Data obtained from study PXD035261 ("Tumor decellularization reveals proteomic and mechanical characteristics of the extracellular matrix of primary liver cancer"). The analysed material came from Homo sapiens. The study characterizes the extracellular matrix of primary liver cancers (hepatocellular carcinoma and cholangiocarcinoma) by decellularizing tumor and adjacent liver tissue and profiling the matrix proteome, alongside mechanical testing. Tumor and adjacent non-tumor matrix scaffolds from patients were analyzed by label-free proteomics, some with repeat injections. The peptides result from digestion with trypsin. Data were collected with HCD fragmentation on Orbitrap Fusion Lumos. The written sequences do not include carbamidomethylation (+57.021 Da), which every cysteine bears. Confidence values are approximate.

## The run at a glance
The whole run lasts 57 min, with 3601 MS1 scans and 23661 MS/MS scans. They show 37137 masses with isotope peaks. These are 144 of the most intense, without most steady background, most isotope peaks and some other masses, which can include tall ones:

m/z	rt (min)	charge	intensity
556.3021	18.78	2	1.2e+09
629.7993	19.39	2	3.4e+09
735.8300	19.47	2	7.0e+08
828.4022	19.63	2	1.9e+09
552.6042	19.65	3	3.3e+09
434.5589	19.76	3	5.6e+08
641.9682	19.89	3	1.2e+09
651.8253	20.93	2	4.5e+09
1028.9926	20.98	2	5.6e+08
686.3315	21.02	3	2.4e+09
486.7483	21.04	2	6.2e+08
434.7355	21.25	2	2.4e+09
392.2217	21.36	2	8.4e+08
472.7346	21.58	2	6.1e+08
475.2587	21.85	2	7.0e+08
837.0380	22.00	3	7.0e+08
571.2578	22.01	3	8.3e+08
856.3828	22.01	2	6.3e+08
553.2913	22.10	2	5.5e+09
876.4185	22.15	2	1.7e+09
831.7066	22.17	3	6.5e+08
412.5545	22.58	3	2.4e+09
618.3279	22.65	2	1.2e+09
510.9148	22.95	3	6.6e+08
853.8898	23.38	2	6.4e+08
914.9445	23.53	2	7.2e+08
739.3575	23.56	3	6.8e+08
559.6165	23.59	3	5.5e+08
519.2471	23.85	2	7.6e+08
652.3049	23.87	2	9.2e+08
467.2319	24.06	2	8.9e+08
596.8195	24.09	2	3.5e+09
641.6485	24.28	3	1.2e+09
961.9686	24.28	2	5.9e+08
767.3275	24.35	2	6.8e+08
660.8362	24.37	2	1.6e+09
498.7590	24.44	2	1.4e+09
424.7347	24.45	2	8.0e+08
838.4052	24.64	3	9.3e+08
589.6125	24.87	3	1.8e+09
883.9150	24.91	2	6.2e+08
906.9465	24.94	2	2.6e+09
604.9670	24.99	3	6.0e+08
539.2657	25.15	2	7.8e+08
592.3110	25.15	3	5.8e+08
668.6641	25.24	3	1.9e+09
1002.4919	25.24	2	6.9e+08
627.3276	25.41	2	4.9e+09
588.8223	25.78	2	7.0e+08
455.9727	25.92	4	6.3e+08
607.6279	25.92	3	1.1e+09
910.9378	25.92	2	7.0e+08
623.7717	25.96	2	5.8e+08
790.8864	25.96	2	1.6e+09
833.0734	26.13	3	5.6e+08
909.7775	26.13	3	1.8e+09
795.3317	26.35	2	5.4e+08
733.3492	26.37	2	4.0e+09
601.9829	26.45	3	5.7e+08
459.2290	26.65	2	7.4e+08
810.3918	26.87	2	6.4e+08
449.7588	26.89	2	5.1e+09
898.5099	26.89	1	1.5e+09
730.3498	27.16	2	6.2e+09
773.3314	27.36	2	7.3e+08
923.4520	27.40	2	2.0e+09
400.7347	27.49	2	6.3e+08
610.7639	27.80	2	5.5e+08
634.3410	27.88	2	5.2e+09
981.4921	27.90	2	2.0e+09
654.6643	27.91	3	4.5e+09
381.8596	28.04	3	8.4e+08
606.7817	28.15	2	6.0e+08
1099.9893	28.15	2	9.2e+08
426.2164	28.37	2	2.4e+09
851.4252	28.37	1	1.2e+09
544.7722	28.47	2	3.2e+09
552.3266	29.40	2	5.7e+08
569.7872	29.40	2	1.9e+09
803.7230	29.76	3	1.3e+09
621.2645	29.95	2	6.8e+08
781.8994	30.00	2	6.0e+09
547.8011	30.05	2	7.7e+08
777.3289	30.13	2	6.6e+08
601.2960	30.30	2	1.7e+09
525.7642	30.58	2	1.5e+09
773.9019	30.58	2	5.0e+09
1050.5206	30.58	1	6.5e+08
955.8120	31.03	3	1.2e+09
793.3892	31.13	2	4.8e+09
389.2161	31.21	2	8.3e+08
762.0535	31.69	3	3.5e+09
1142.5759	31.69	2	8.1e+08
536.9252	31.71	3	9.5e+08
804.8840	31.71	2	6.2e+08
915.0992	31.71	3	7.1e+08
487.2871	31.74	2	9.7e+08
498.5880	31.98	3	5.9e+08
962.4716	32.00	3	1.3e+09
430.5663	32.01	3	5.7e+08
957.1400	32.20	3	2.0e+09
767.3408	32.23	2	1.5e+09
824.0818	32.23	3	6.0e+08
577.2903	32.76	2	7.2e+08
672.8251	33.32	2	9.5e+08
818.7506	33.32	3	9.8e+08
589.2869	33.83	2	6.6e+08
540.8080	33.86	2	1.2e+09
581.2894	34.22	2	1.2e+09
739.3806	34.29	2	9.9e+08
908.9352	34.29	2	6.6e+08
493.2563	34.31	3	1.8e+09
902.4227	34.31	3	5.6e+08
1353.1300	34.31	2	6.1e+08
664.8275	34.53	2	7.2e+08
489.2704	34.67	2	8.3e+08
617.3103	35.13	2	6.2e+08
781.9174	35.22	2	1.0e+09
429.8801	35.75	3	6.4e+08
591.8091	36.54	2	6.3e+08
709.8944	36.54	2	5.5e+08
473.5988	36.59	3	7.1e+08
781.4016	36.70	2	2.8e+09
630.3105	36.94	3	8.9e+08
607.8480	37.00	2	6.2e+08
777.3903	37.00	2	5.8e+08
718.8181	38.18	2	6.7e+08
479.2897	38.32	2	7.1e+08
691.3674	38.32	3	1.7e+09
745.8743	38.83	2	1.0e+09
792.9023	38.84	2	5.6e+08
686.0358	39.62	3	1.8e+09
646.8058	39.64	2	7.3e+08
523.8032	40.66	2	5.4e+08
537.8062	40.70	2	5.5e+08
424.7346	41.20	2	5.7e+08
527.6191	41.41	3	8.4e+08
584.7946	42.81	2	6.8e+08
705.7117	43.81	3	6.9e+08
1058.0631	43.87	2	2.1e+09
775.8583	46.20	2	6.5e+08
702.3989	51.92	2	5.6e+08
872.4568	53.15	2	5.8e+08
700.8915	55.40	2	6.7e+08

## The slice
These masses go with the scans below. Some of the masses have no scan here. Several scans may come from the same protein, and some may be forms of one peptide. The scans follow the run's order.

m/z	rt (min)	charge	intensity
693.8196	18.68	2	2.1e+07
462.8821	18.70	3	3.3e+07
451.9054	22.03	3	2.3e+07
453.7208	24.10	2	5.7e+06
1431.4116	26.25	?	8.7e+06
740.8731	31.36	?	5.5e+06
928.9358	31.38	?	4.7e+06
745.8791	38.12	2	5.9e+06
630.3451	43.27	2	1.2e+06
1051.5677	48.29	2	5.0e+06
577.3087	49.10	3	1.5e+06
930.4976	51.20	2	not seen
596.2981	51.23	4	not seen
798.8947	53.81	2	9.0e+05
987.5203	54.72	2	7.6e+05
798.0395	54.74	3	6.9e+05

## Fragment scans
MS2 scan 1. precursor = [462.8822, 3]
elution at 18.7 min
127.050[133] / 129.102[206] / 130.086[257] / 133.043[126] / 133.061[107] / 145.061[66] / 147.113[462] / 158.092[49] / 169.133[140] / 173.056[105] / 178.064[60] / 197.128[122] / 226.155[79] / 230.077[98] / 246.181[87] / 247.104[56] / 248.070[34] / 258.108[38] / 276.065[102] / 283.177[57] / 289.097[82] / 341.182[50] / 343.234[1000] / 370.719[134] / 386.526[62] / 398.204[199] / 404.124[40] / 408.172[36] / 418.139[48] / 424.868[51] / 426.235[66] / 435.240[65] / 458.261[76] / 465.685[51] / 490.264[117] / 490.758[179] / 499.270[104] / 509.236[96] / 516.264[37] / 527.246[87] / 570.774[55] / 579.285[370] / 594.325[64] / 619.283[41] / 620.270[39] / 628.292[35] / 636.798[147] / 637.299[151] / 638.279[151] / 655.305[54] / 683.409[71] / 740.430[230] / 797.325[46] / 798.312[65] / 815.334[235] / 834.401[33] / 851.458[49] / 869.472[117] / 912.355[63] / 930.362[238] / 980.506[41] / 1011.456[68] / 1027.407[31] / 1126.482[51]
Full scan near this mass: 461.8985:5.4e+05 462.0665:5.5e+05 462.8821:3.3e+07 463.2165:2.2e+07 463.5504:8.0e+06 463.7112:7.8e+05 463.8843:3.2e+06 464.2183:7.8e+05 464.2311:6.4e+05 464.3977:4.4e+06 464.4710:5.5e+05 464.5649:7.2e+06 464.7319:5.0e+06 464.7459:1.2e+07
Matched peaks:
147.113	y1
246.181	y2
343.234	y3
458.261	y4
683.409	y6
740.430	y7
370.719	y7^2+
869.472	y8
435.240	y8^2+
499.270	y9^2+
579.285	y10^2+
386.526	y10^3+
636.798	y11^2+
424.868	y11^3+
230.077	b3
129.102	y1-H2O
130.086	y1-NH3
851.458	y8-H2O
426.235	y8-H2O^2+
980.506	y9-NH3
490.264	y9-H2O^2+
490.758	y9-NH3^2+
570.774	y10-NH3^2+
912.355	b9-NH3
145.061	int(GD-CO)
169.133	int(PV-CO)
173.056	int(GD)
197.128	int(PV)
226.155	int(PK)
248.070	int(DC-CO)
258.108	int(QE)
276.065	int(DC)
283.177	int(GPK)
289.097	int(CQ)
341.182	int(PKD)
398.204	int(GPKD)
404.124	int(DCQ)
418.139	int(CQE)
133.043	immonium C(cam)
637.299	y11^2+ 13C
Peptide call: GGDCQEGPKDPVK
Confidence: secure, 99%
Source protein: EMILIN-2 (EMILIN2, Q9BXX0)

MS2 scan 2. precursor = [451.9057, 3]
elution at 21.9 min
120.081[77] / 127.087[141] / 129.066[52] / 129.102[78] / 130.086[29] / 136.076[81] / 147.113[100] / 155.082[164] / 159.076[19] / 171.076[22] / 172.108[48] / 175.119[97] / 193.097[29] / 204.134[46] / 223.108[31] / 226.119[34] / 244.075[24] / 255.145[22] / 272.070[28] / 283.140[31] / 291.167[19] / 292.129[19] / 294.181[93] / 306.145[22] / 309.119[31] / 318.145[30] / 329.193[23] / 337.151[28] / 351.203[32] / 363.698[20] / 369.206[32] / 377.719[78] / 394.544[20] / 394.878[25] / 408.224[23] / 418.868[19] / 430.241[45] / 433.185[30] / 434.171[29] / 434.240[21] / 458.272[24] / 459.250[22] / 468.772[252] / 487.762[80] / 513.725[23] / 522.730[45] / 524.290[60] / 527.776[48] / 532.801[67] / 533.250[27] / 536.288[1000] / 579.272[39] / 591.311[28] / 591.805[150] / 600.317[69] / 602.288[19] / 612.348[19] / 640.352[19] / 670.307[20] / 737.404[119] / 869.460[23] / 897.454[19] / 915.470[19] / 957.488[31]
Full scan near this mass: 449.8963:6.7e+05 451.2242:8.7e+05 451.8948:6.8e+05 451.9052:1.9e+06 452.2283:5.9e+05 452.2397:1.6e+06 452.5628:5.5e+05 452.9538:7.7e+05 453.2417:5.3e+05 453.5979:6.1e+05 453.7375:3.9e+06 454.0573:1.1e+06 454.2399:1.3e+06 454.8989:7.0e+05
Matched peaks:
175.119	y1
430.241	y4
329.193	y6^2+
377.719	y7^2+
459.250	y8^2+
487.762	y9^2+
536.288	y10^2+
600.317	y11^2+
155.082	b2
283.140	b3
640.352	y6-NH3
737.404	y7-NH3
369.206	y7-NH3^2+
957.488	y9-NH3
527.776	y10-NH3^2+
591.311	y11-H2O^2+
591.805	y11-NH3^2+
127.087	a2
255.145	a3
159.076	int(SA)
226.119	int(PQ)
318.145	int(PGY)
136.076	immonium Y
Peptide call: GPQPGYPARPSAR
Confidence: secure, 99%
Source protein: EMILIN-2 (EMILIN2, Q9BXX0)

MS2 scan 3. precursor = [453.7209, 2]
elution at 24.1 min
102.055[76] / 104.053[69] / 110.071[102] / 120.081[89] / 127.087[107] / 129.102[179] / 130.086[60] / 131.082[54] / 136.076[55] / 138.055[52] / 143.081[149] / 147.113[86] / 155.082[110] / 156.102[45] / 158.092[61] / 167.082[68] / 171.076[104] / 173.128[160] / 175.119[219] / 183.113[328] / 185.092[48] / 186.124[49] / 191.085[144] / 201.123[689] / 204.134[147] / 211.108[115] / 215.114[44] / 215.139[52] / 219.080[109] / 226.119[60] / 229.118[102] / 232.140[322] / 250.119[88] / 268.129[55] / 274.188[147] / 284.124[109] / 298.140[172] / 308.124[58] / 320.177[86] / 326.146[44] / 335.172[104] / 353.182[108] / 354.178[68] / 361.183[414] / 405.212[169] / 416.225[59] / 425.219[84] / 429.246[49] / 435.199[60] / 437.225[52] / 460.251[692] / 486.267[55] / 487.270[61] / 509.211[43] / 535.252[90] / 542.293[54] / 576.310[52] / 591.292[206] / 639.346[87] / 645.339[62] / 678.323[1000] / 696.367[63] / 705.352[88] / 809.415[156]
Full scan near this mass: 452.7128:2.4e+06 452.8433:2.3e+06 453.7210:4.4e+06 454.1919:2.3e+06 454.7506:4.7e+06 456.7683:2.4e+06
Matched peaks:
175.119	y1
232.140	y2
361.183	y3
460.251	y4
591.292	y5
678.323	y6
229.118	b2
158.092	y1-NH3
215.114	y2-NH3
211.108	b2-H2O
298.140	b3-H2O
102.055	a1
201.123	a2
191.085	int(SM-CO)
219.080	int(SM)
104.053	immonium M
Peptide call: EVSMVEGR
Confidence: secure, 99%
Source protein: EMILIN-2 (EMILIN2, Q9BXX0)

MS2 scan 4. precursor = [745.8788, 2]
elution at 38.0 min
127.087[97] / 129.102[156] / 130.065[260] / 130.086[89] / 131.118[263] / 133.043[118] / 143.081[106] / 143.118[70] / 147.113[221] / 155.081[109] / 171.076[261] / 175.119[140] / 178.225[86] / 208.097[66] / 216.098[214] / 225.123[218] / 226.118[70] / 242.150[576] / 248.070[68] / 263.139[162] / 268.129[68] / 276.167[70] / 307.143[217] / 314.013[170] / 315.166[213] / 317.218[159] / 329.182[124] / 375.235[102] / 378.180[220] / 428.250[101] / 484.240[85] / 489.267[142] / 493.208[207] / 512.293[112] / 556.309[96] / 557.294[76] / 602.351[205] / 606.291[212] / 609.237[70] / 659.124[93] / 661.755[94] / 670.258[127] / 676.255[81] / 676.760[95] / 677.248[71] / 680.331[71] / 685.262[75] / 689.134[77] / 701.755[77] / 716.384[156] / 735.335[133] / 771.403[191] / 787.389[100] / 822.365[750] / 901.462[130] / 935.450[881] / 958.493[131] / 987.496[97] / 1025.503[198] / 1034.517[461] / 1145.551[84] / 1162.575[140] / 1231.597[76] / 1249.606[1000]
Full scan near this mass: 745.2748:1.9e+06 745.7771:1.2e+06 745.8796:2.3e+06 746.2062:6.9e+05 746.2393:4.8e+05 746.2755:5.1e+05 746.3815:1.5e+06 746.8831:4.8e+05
Matched peaks:
147.113	y1
307.143	y2
378.180	y3
493.208	y4
606.291	y5
735.335	y6
822.365	y7
935.450	y8
1034.517	y9
1162.575	y10
1249.606	y11
242.150	b2
329.182	b3
556.309	b5
129.102	y1-H2O
130.086	y1-NH3
1145.551	y10-NH3
1231.597	y11-H2O
680.331	y12-H2O^2+
225.123	b2-NH3
216.098	int(QS)
315.166	int(SQV)
428.250	int(SQVI)
133.043	immonium C(cam)
Peptide call: LQSQVISELDACK
Confidence: secure, 99%
Source protein: EMILIN-2 (EMILIN2, Q9BXX0)

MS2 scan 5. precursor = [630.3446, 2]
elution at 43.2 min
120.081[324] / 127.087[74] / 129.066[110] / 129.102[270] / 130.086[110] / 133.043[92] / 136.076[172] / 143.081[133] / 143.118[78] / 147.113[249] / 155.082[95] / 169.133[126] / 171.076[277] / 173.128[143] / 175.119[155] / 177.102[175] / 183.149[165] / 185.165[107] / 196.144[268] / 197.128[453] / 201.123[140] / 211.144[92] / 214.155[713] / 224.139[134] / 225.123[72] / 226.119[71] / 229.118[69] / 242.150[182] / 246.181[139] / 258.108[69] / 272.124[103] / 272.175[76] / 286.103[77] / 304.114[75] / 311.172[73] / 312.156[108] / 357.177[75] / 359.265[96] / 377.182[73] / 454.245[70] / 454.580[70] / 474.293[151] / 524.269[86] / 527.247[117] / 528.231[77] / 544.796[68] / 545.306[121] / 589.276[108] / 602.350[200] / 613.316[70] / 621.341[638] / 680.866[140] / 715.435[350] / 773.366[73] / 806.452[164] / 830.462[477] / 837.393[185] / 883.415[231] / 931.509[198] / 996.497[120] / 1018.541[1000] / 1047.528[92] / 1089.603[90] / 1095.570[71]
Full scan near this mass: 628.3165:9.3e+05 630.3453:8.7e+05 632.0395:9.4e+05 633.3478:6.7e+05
Matched peaks:
147.113	y1
246.181	y2
359.265	y3
474.293	y4
602.350	y5
715.435	y6
830.462	y7
931.509	y8
1018.541	y9
242.150	b2
129.102	y1-H2O
130.086	y1-NH3
224.139	b2-H2O
225.123	b2-NH3
311.172	b3-H2O
312.156	b3-NH3
527.247	b5-H2O
528.231	b5-NH3
883.415	b8-H2O
996.497	b9-H2O
1095.570	b10-H2O
214.155	a2
621.341	p-H2O^2+
173.128	int(IS-CO)
201.123	int(IS)
229.118	int(DL)
286.103	int(STD-H2O)
304.114	int(STD)
357.177	int(DLQ)
Peptide call: QISTDLQDLVK
Confidence: secure, 99%
Source protein: EMILIN-2 (EMILIN2, Q9BXX0)

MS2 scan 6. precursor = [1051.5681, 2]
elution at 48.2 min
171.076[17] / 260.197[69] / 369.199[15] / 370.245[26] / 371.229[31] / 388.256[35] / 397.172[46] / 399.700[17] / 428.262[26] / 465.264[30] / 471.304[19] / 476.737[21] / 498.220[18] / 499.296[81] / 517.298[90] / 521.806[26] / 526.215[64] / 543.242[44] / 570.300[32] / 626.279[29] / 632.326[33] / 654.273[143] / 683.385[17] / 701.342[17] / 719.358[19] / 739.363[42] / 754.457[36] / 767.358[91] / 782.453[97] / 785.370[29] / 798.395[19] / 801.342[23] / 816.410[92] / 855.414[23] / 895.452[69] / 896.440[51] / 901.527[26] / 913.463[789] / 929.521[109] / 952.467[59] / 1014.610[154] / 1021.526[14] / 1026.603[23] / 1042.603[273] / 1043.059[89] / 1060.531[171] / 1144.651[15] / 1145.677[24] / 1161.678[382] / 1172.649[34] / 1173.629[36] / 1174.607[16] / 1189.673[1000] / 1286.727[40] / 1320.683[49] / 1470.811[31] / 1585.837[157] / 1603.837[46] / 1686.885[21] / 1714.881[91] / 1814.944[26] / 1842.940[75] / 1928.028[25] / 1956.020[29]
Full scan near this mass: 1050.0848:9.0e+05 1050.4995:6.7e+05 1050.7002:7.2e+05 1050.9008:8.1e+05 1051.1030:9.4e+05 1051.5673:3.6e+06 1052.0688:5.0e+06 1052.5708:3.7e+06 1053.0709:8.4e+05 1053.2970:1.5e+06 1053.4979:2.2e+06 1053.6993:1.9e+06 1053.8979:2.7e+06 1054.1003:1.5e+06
Matched peaks:
260.197	y2
388.256	y3
517.298	y4
632.326	y5
719.358	y6
816.410	y7
913.463	y8
1060.531	y9
1320.683	y11
1603.837	y14
428.262	b4
499.296	b5
683.385	b7
782.453	b8
929.521	b9
465.264	b9^2+
1042.603	b10
521.806	b10^2+
1189.673	b11
1286.727	b12
1470.811	b14
1585.837	b15
1714.881	b16
1842.940	b17
1956.020	b18
370.245	y3-H2O
371.229	y3-NH3
701.342	y6-H2O
798.395	y7-H2O
895.452	y8-H2O
896.440	y8-NH3
1928.028	y18-H2O
1172.649	b11-NH3
471.304	a5
754.457	a8
901.527	a9
1014.610	a10
1161.678	a11
1686.885	a16
1814.944	a17
1043.059	p-NH3^2+
397.172	int(PPSD)
526.215	int(PPSDE)
654.273	int(PPSDEQ)
Peptide call: RTVAAPSVFIFPPSDEQLK
Confidence: secure, 99%
Source protein: Immunoglobulin kappa constant (IGKC, P01834)

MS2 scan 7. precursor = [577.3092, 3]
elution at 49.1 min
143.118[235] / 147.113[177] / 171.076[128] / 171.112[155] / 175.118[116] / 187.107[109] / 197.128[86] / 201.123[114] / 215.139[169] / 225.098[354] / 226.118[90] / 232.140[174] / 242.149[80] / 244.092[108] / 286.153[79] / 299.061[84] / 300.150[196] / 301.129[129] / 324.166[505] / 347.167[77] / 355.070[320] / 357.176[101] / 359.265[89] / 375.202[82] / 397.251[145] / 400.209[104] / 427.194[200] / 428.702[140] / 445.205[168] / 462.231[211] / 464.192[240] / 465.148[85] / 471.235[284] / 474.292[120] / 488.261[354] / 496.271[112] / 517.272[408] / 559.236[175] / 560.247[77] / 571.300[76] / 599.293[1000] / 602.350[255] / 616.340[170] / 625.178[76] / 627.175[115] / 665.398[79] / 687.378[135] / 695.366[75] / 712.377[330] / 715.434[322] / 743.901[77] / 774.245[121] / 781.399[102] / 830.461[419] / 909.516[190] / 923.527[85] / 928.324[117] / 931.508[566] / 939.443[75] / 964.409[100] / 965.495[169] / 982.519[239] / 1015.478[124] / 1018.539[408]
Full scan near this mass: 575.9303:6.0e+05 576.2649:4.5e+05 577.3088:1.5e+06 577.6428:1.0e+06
Compared with scan 5, the neutral mass is about 470.23 Da heavier. Shared peaks include scan 5's y1, y3, y4, y5, y6, y7, y8 and y9. Shifted by that mass: scan 5's b2 to 712.377 (b6 here).
Matched peaks:
147.113	y1
359.265	y3
474.292	y4
602.350	y5
715.434	y6
830.461	y7
931.508	y8
1018.539	y9
225.098	b2
324.166	b3
471.235	b4
599.293	b5
300.150	b5^2+
712.377	b6
400.209	b7^2+
1015.478	b9
695.366	y12-NH3^2+
781.399	b7-H2O
571.300	p-H2O^3+
201.123	int(IS)
242.149	int(QI)
244.092	int(QD)
357.176	int(DLQ)
375.202	int(VFQ)
Peptide call: SHVFQISTDLQDLVK
Confidence: secure, 99%
Source protein: EMILIN-2 (EMILIN2, Q9BXX0)

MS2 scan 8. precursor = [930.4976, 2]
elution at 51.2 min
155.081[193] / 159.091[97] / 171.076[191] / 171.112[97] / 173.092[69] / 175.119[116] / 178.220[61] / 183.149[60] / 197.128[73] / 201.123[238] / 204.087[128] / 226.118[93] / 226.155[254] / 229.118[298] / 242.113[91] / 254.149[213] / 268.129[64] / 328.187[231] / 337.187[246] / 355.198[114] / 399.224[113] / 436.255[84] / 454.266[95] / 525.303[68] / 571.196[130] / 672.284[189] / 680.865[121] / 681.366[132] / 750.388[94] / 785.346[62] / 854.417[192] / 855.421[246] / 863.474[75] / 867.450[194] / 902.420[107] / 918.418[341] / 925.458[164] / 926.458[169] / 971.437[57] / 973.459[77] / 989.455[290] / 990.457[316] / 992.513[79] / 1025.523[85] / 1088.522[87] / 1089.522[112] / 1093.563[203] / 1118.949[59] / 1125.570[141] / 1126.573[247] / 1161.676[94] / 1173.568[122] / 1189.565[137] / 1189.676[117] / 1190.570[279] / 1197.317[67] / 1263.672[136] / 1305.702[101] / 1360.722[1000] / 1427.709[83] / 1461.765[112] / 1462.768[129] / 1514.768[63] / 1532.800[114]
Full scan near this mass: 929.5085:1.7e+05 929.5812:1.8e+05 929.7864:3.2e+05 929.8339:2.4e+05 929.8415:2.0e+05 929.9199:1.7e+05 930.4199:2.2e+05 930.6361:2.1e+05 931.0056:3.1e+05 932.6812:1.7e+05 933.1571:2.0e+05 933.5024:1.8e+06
Matched peaks:
175.119	y1
750.388	y6
863.474	y7
992.513	y8
1093.563	y9
1263.672	y11
1360.722	y12
680.865	y12^2+
1461.765	y13
1532.800	y14
229.118	b2
328.187	b3
399.224	b4
201.123	a2
681.366	y12^2+ 13C
1462.768	y13 13C
Peptide call: DLVATPGLTELNLAYNR
Confidence: secure, 99%
Source protein: Podocan-like protein 1 (PODNL1, Q6PEZ8)

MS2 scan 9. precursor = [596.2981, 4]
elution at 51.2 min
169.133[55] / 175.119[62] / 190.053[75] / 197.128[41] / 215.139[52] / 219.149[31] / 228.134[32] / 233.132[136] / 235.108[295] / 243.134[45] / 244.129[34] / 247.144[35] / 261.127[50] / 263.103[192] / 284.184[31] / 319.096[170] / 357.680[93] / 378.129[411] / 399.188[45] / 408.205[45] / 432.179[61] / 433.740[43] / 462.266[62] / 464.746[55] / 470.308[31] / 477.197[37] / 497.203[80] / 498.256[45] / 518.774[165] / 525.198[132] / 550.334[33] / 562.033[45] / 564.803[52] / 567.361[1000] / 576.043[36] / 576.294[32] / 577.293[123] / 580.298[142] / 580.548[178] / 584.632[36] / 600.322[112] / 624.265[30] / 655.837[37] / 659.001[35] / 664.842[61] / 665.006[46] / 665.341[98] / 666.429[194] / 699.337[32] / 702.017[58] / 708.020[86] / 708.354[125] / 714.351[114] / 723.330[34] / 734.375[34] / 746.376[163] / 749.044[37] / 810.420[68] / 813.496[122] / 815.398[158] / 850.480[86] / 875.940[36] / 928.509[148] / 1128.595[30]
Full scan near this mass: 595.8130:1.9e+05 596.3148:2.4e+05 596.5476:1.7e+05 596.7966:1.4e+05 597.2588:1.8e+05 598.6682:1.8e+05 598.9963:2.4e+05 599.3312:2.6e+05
Matched peaks:
175.119	y1
462.266	y4
577.293	y5
714.351	y6
357.680	y6^2+
815.398	y7
408.205	y7^2+
464.746	y8^2+
1128.595	y10
564.803	y10^2+
600.322	y11^2+
664.842	y12^2+
746.376	y13^2+
810.420	y14^2+
875.940	y15^2+
665.006	y17^3+
708.020	y18^3+
261.127	b2
655.837	y12-H2O^2+
197.128	b2-CH4SO
699.337	b6-CH4SO
233.132	a2
580.298	p-CH4SO^4+
580.548	p-CH4SO^4+ 13C
665.341	y17^3+ 13C
708.354	y18^3+ 13C
Peptide call: M[Oxidation]LEEIMKYEASILTHDSSIR
Confidence: secure, 98%
Source protein: Fibrinogen gamma chain (FGG, P02679)
Likely interfering peptide: DFDFVPPVVR (2+), giving b2 263.103, b3 378.129, y4 470.308, b4 525.198, y5 567.361, b5 624.265, y6 666.429, y7 813.496

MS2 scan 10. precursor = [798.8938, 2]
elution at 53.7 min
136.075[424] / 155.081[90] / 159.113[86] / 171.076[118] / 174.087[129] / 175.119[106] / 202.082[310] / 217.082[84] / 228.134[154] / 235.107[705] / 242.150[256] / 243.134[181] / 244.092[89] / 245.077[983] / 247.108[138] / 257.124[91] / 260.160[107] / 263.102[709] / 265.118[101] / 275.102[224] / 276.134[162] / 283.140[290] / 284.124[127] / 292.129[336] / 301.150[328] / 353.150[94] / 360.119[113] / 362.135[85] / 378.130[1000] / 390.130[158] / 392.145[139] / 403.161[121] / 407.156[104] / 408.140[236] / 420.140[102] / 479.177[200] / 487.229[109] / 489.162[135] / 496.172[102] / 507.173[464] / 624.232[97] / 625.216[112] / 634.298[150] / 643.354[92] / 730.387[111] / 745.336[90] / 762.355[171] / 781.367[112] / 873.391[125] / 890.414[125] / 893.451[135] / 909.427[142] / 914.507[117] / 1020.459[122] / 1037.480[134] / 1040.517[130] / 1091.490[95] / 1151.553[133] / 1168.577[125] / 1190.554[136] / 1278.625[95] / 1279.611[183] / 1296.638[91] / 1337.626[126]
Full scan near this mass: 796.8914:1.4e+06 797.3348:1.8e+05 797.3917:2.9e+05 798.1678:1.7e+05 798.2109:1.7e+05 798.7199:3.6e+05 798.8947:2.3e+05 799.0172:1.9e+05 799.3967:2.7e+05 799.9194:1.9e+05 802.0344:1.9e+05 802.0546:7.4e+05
Matched peaks:
260.160	y2
643.354	y5
730.387	y6
893.451	y7
1040.517	y8
1168.577	y9
1296.638	y10
202.082	b2
301.150	b3
1091.490	b9
1190.554	b10
1337.626	b11
242.150	y2-H2O
243.134	y2-NH3
1151.553	y9-NH3
1278.625	y10-H2O
1279.611	y10-NH3
283.140	b3-H2O
284.124	b3-NH3
174.087	a2
487.229	int(YSHV)
136.075	immonium Y
Peptide call: NSVQQFYSHVFQI
Confidence: secure, 99%
Source protein: EMILIN-2 (EMILIN2, Q9BXX0)

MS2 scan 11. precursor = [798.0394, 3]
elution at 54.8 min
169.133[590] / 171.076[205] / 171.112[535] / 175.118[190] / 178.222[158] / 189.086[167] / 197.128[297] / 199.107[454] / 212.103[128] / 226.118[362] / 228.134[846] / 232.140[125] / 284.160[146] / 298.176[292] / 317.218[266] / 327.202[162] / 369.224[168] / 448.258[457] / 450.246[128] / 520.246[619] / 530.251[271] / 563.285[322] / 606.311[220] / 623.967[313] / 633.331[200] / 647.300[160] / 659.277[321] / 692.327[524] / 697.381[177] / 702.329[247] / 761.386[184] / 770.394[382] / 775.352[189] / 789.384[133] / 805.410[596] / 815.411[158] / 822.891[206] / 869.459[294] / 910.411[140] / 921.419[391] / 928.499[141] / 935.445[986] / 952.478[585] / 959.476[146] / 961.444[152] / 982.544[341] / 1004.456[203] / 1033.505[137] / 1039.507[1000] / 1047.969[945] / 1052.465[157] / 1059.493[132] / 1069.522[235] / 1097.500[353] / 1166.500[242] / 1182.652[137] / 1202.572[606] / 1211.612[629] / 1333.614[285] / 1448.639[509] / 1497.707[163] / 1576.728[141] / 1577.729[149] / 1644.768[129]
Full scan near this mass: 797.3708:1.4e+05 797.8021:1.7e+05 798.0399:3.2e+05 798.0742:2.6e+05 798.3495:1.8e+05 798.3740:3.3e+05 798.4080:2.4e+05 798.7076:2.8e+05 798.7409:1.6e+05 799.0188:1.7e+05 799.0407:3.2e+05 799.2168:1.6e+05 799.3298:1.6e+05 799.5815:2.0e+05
Matched peaks:
317.218	y3
448.258	y4
563.285	y5
692.327	y6
805.410	y7
952.478	y8
1039.507	y9
1202.572	y10
1333.614	y11
1448.639	y12
1576.728	y13
910.411	y15^2+
1004.456	y17^2+
1047.969	y18^2+
1097.500	y19^2+
199.107	b2
298.176	b3
1059.493	b10
530.251	b10^2+
935.445	y8-NH3
171.112	a2
169.133	int(PV-CO)
171.076	int(ST-H2O)
189.086	int(ST)
197.128	int(PV)
284.160	int(PVS)
1577.729	y13 13C
Peptide call: TPVSSTNEKDMYSFLEDMGLK
Confidence: secure, 99%
Source protein: Alpha-2-macroglobulin (A2M, P01023)

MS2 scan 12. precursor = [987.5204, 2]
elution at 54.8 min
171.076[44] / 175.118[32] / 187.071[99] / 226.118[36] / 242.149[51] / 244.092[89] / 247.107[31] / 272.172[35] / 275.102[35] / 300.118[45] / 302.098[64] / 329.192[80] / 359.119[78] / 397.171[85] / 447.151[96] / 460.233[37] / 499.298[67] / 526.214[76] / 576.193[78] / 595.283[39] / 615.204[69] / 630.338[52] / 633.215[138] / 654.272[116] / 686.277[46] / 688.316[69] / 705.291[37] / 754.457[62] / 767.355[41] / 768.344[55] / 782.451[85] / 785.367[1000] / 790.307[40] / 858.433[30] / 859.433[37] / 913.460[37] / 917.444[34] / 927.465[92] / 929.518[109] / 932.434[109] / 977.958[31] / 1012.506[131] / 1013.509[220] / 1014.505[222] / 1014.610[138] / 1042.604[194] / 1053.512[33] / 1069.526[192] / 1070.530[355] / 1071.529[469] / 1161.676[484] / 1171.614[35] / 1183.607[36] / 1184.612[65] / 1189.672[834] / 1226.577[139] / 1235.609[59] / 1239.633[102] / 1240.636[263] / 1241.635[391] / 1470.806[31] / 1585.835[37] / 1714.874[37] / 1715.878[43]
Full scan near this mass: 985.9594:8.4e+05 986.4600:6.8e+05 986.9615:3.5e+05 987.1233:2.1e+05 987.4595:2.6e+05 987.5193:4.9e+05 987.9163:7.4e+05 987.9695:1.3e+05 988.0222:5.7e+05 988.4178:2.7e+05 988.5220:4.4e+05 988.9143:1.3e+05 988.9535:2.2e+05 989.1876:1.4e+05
Compared with scan 6, this peptide measures about 128.10 Da lighter. The peaks in common include scan 6's b5, b8, b9, b10, b11, b14, b15 and b16. Shifted by that mass: that scan's y7 to 688.316 (y6 here), y8 to 785.367 (y7 here), y9 to 932.434 (y8 here).
Matched peaks:
688.316	y6
785.367	y7
932.434	y8
499.298	b5
782.451	b8
929.518	b9
1042.604	b10
1189.672	b11
1470.806	b14
1585.835	b15
1714.874	b16
242.149	y2-H2O
767.355	y7-H2O
768.344	y7-NH3
913.460	b17-NH3^2+
754.457	a8
1014.610	a10
1161.676	a11
300.118	int(PSD)
397.171	int(PPSD)
526.214	int(PPSDE)
654.272	int(PPSDEQ)
1715.878	b16 13C
Peptide call: RTVAAPSVFIFPPSDEQL
Confidence: secure, 99%
Source protein: Immunoglobulin kappa constant (IGKC, P01834)

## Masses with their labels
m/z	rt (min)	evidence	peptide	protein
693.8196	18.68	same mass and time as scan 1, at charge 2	GGDCQEGPKDPVK	EMILIN2
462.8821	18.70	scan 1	GGDCQEGPKDPVK	EMILIN2
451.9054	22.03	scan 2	GPQPGYPARPSAR	EMILIN2
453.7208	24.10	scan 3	EVSMVEGR	EMILIN2
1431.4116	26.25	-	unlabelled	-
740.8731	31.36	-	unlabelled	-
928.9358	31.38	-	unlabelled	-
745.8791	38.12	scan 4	LQSQVISELDACK	EMILIN2
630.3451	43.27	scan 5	QISTDLQDLVK	EMILIN2
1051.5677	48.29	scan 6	RTVAAPSVFIFPPSDEQLK	IGKC
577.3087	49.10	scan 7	SHVFQISTDLQDLVK	EMILIN2
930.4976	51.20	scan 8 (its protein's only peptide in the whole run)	DLVATPGLTELNLAYNR	PODNL1 (rests on one peptide)
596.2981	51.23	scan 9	M[Oxidation]LEEIMKYEASILTHDSSIR	FGG
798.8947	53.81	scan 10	NSVQQFYSHVFQI	EMILIN2
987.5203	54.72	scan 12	RTVAAPSVFIFPPSDEQL	IGKC
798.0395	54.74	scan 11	TPVSSTNEKDMYSFLEDMGLK	A2M

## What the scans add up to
- Scans 1, 2, 3, 4, 5, 7 and 10: 7 peptides of EMILIN-2 (EMILIN2, Q9BXX0). These scans cover residues 31-43, 115-127, 677-689, 698-705 and 760-781 of its 1053 residues.
- Scans 6 and 12: 2 peptides of Immunoglobulin kappa constant (IGKC, P01834). These scans cover residues 1-19 of its 107 residues.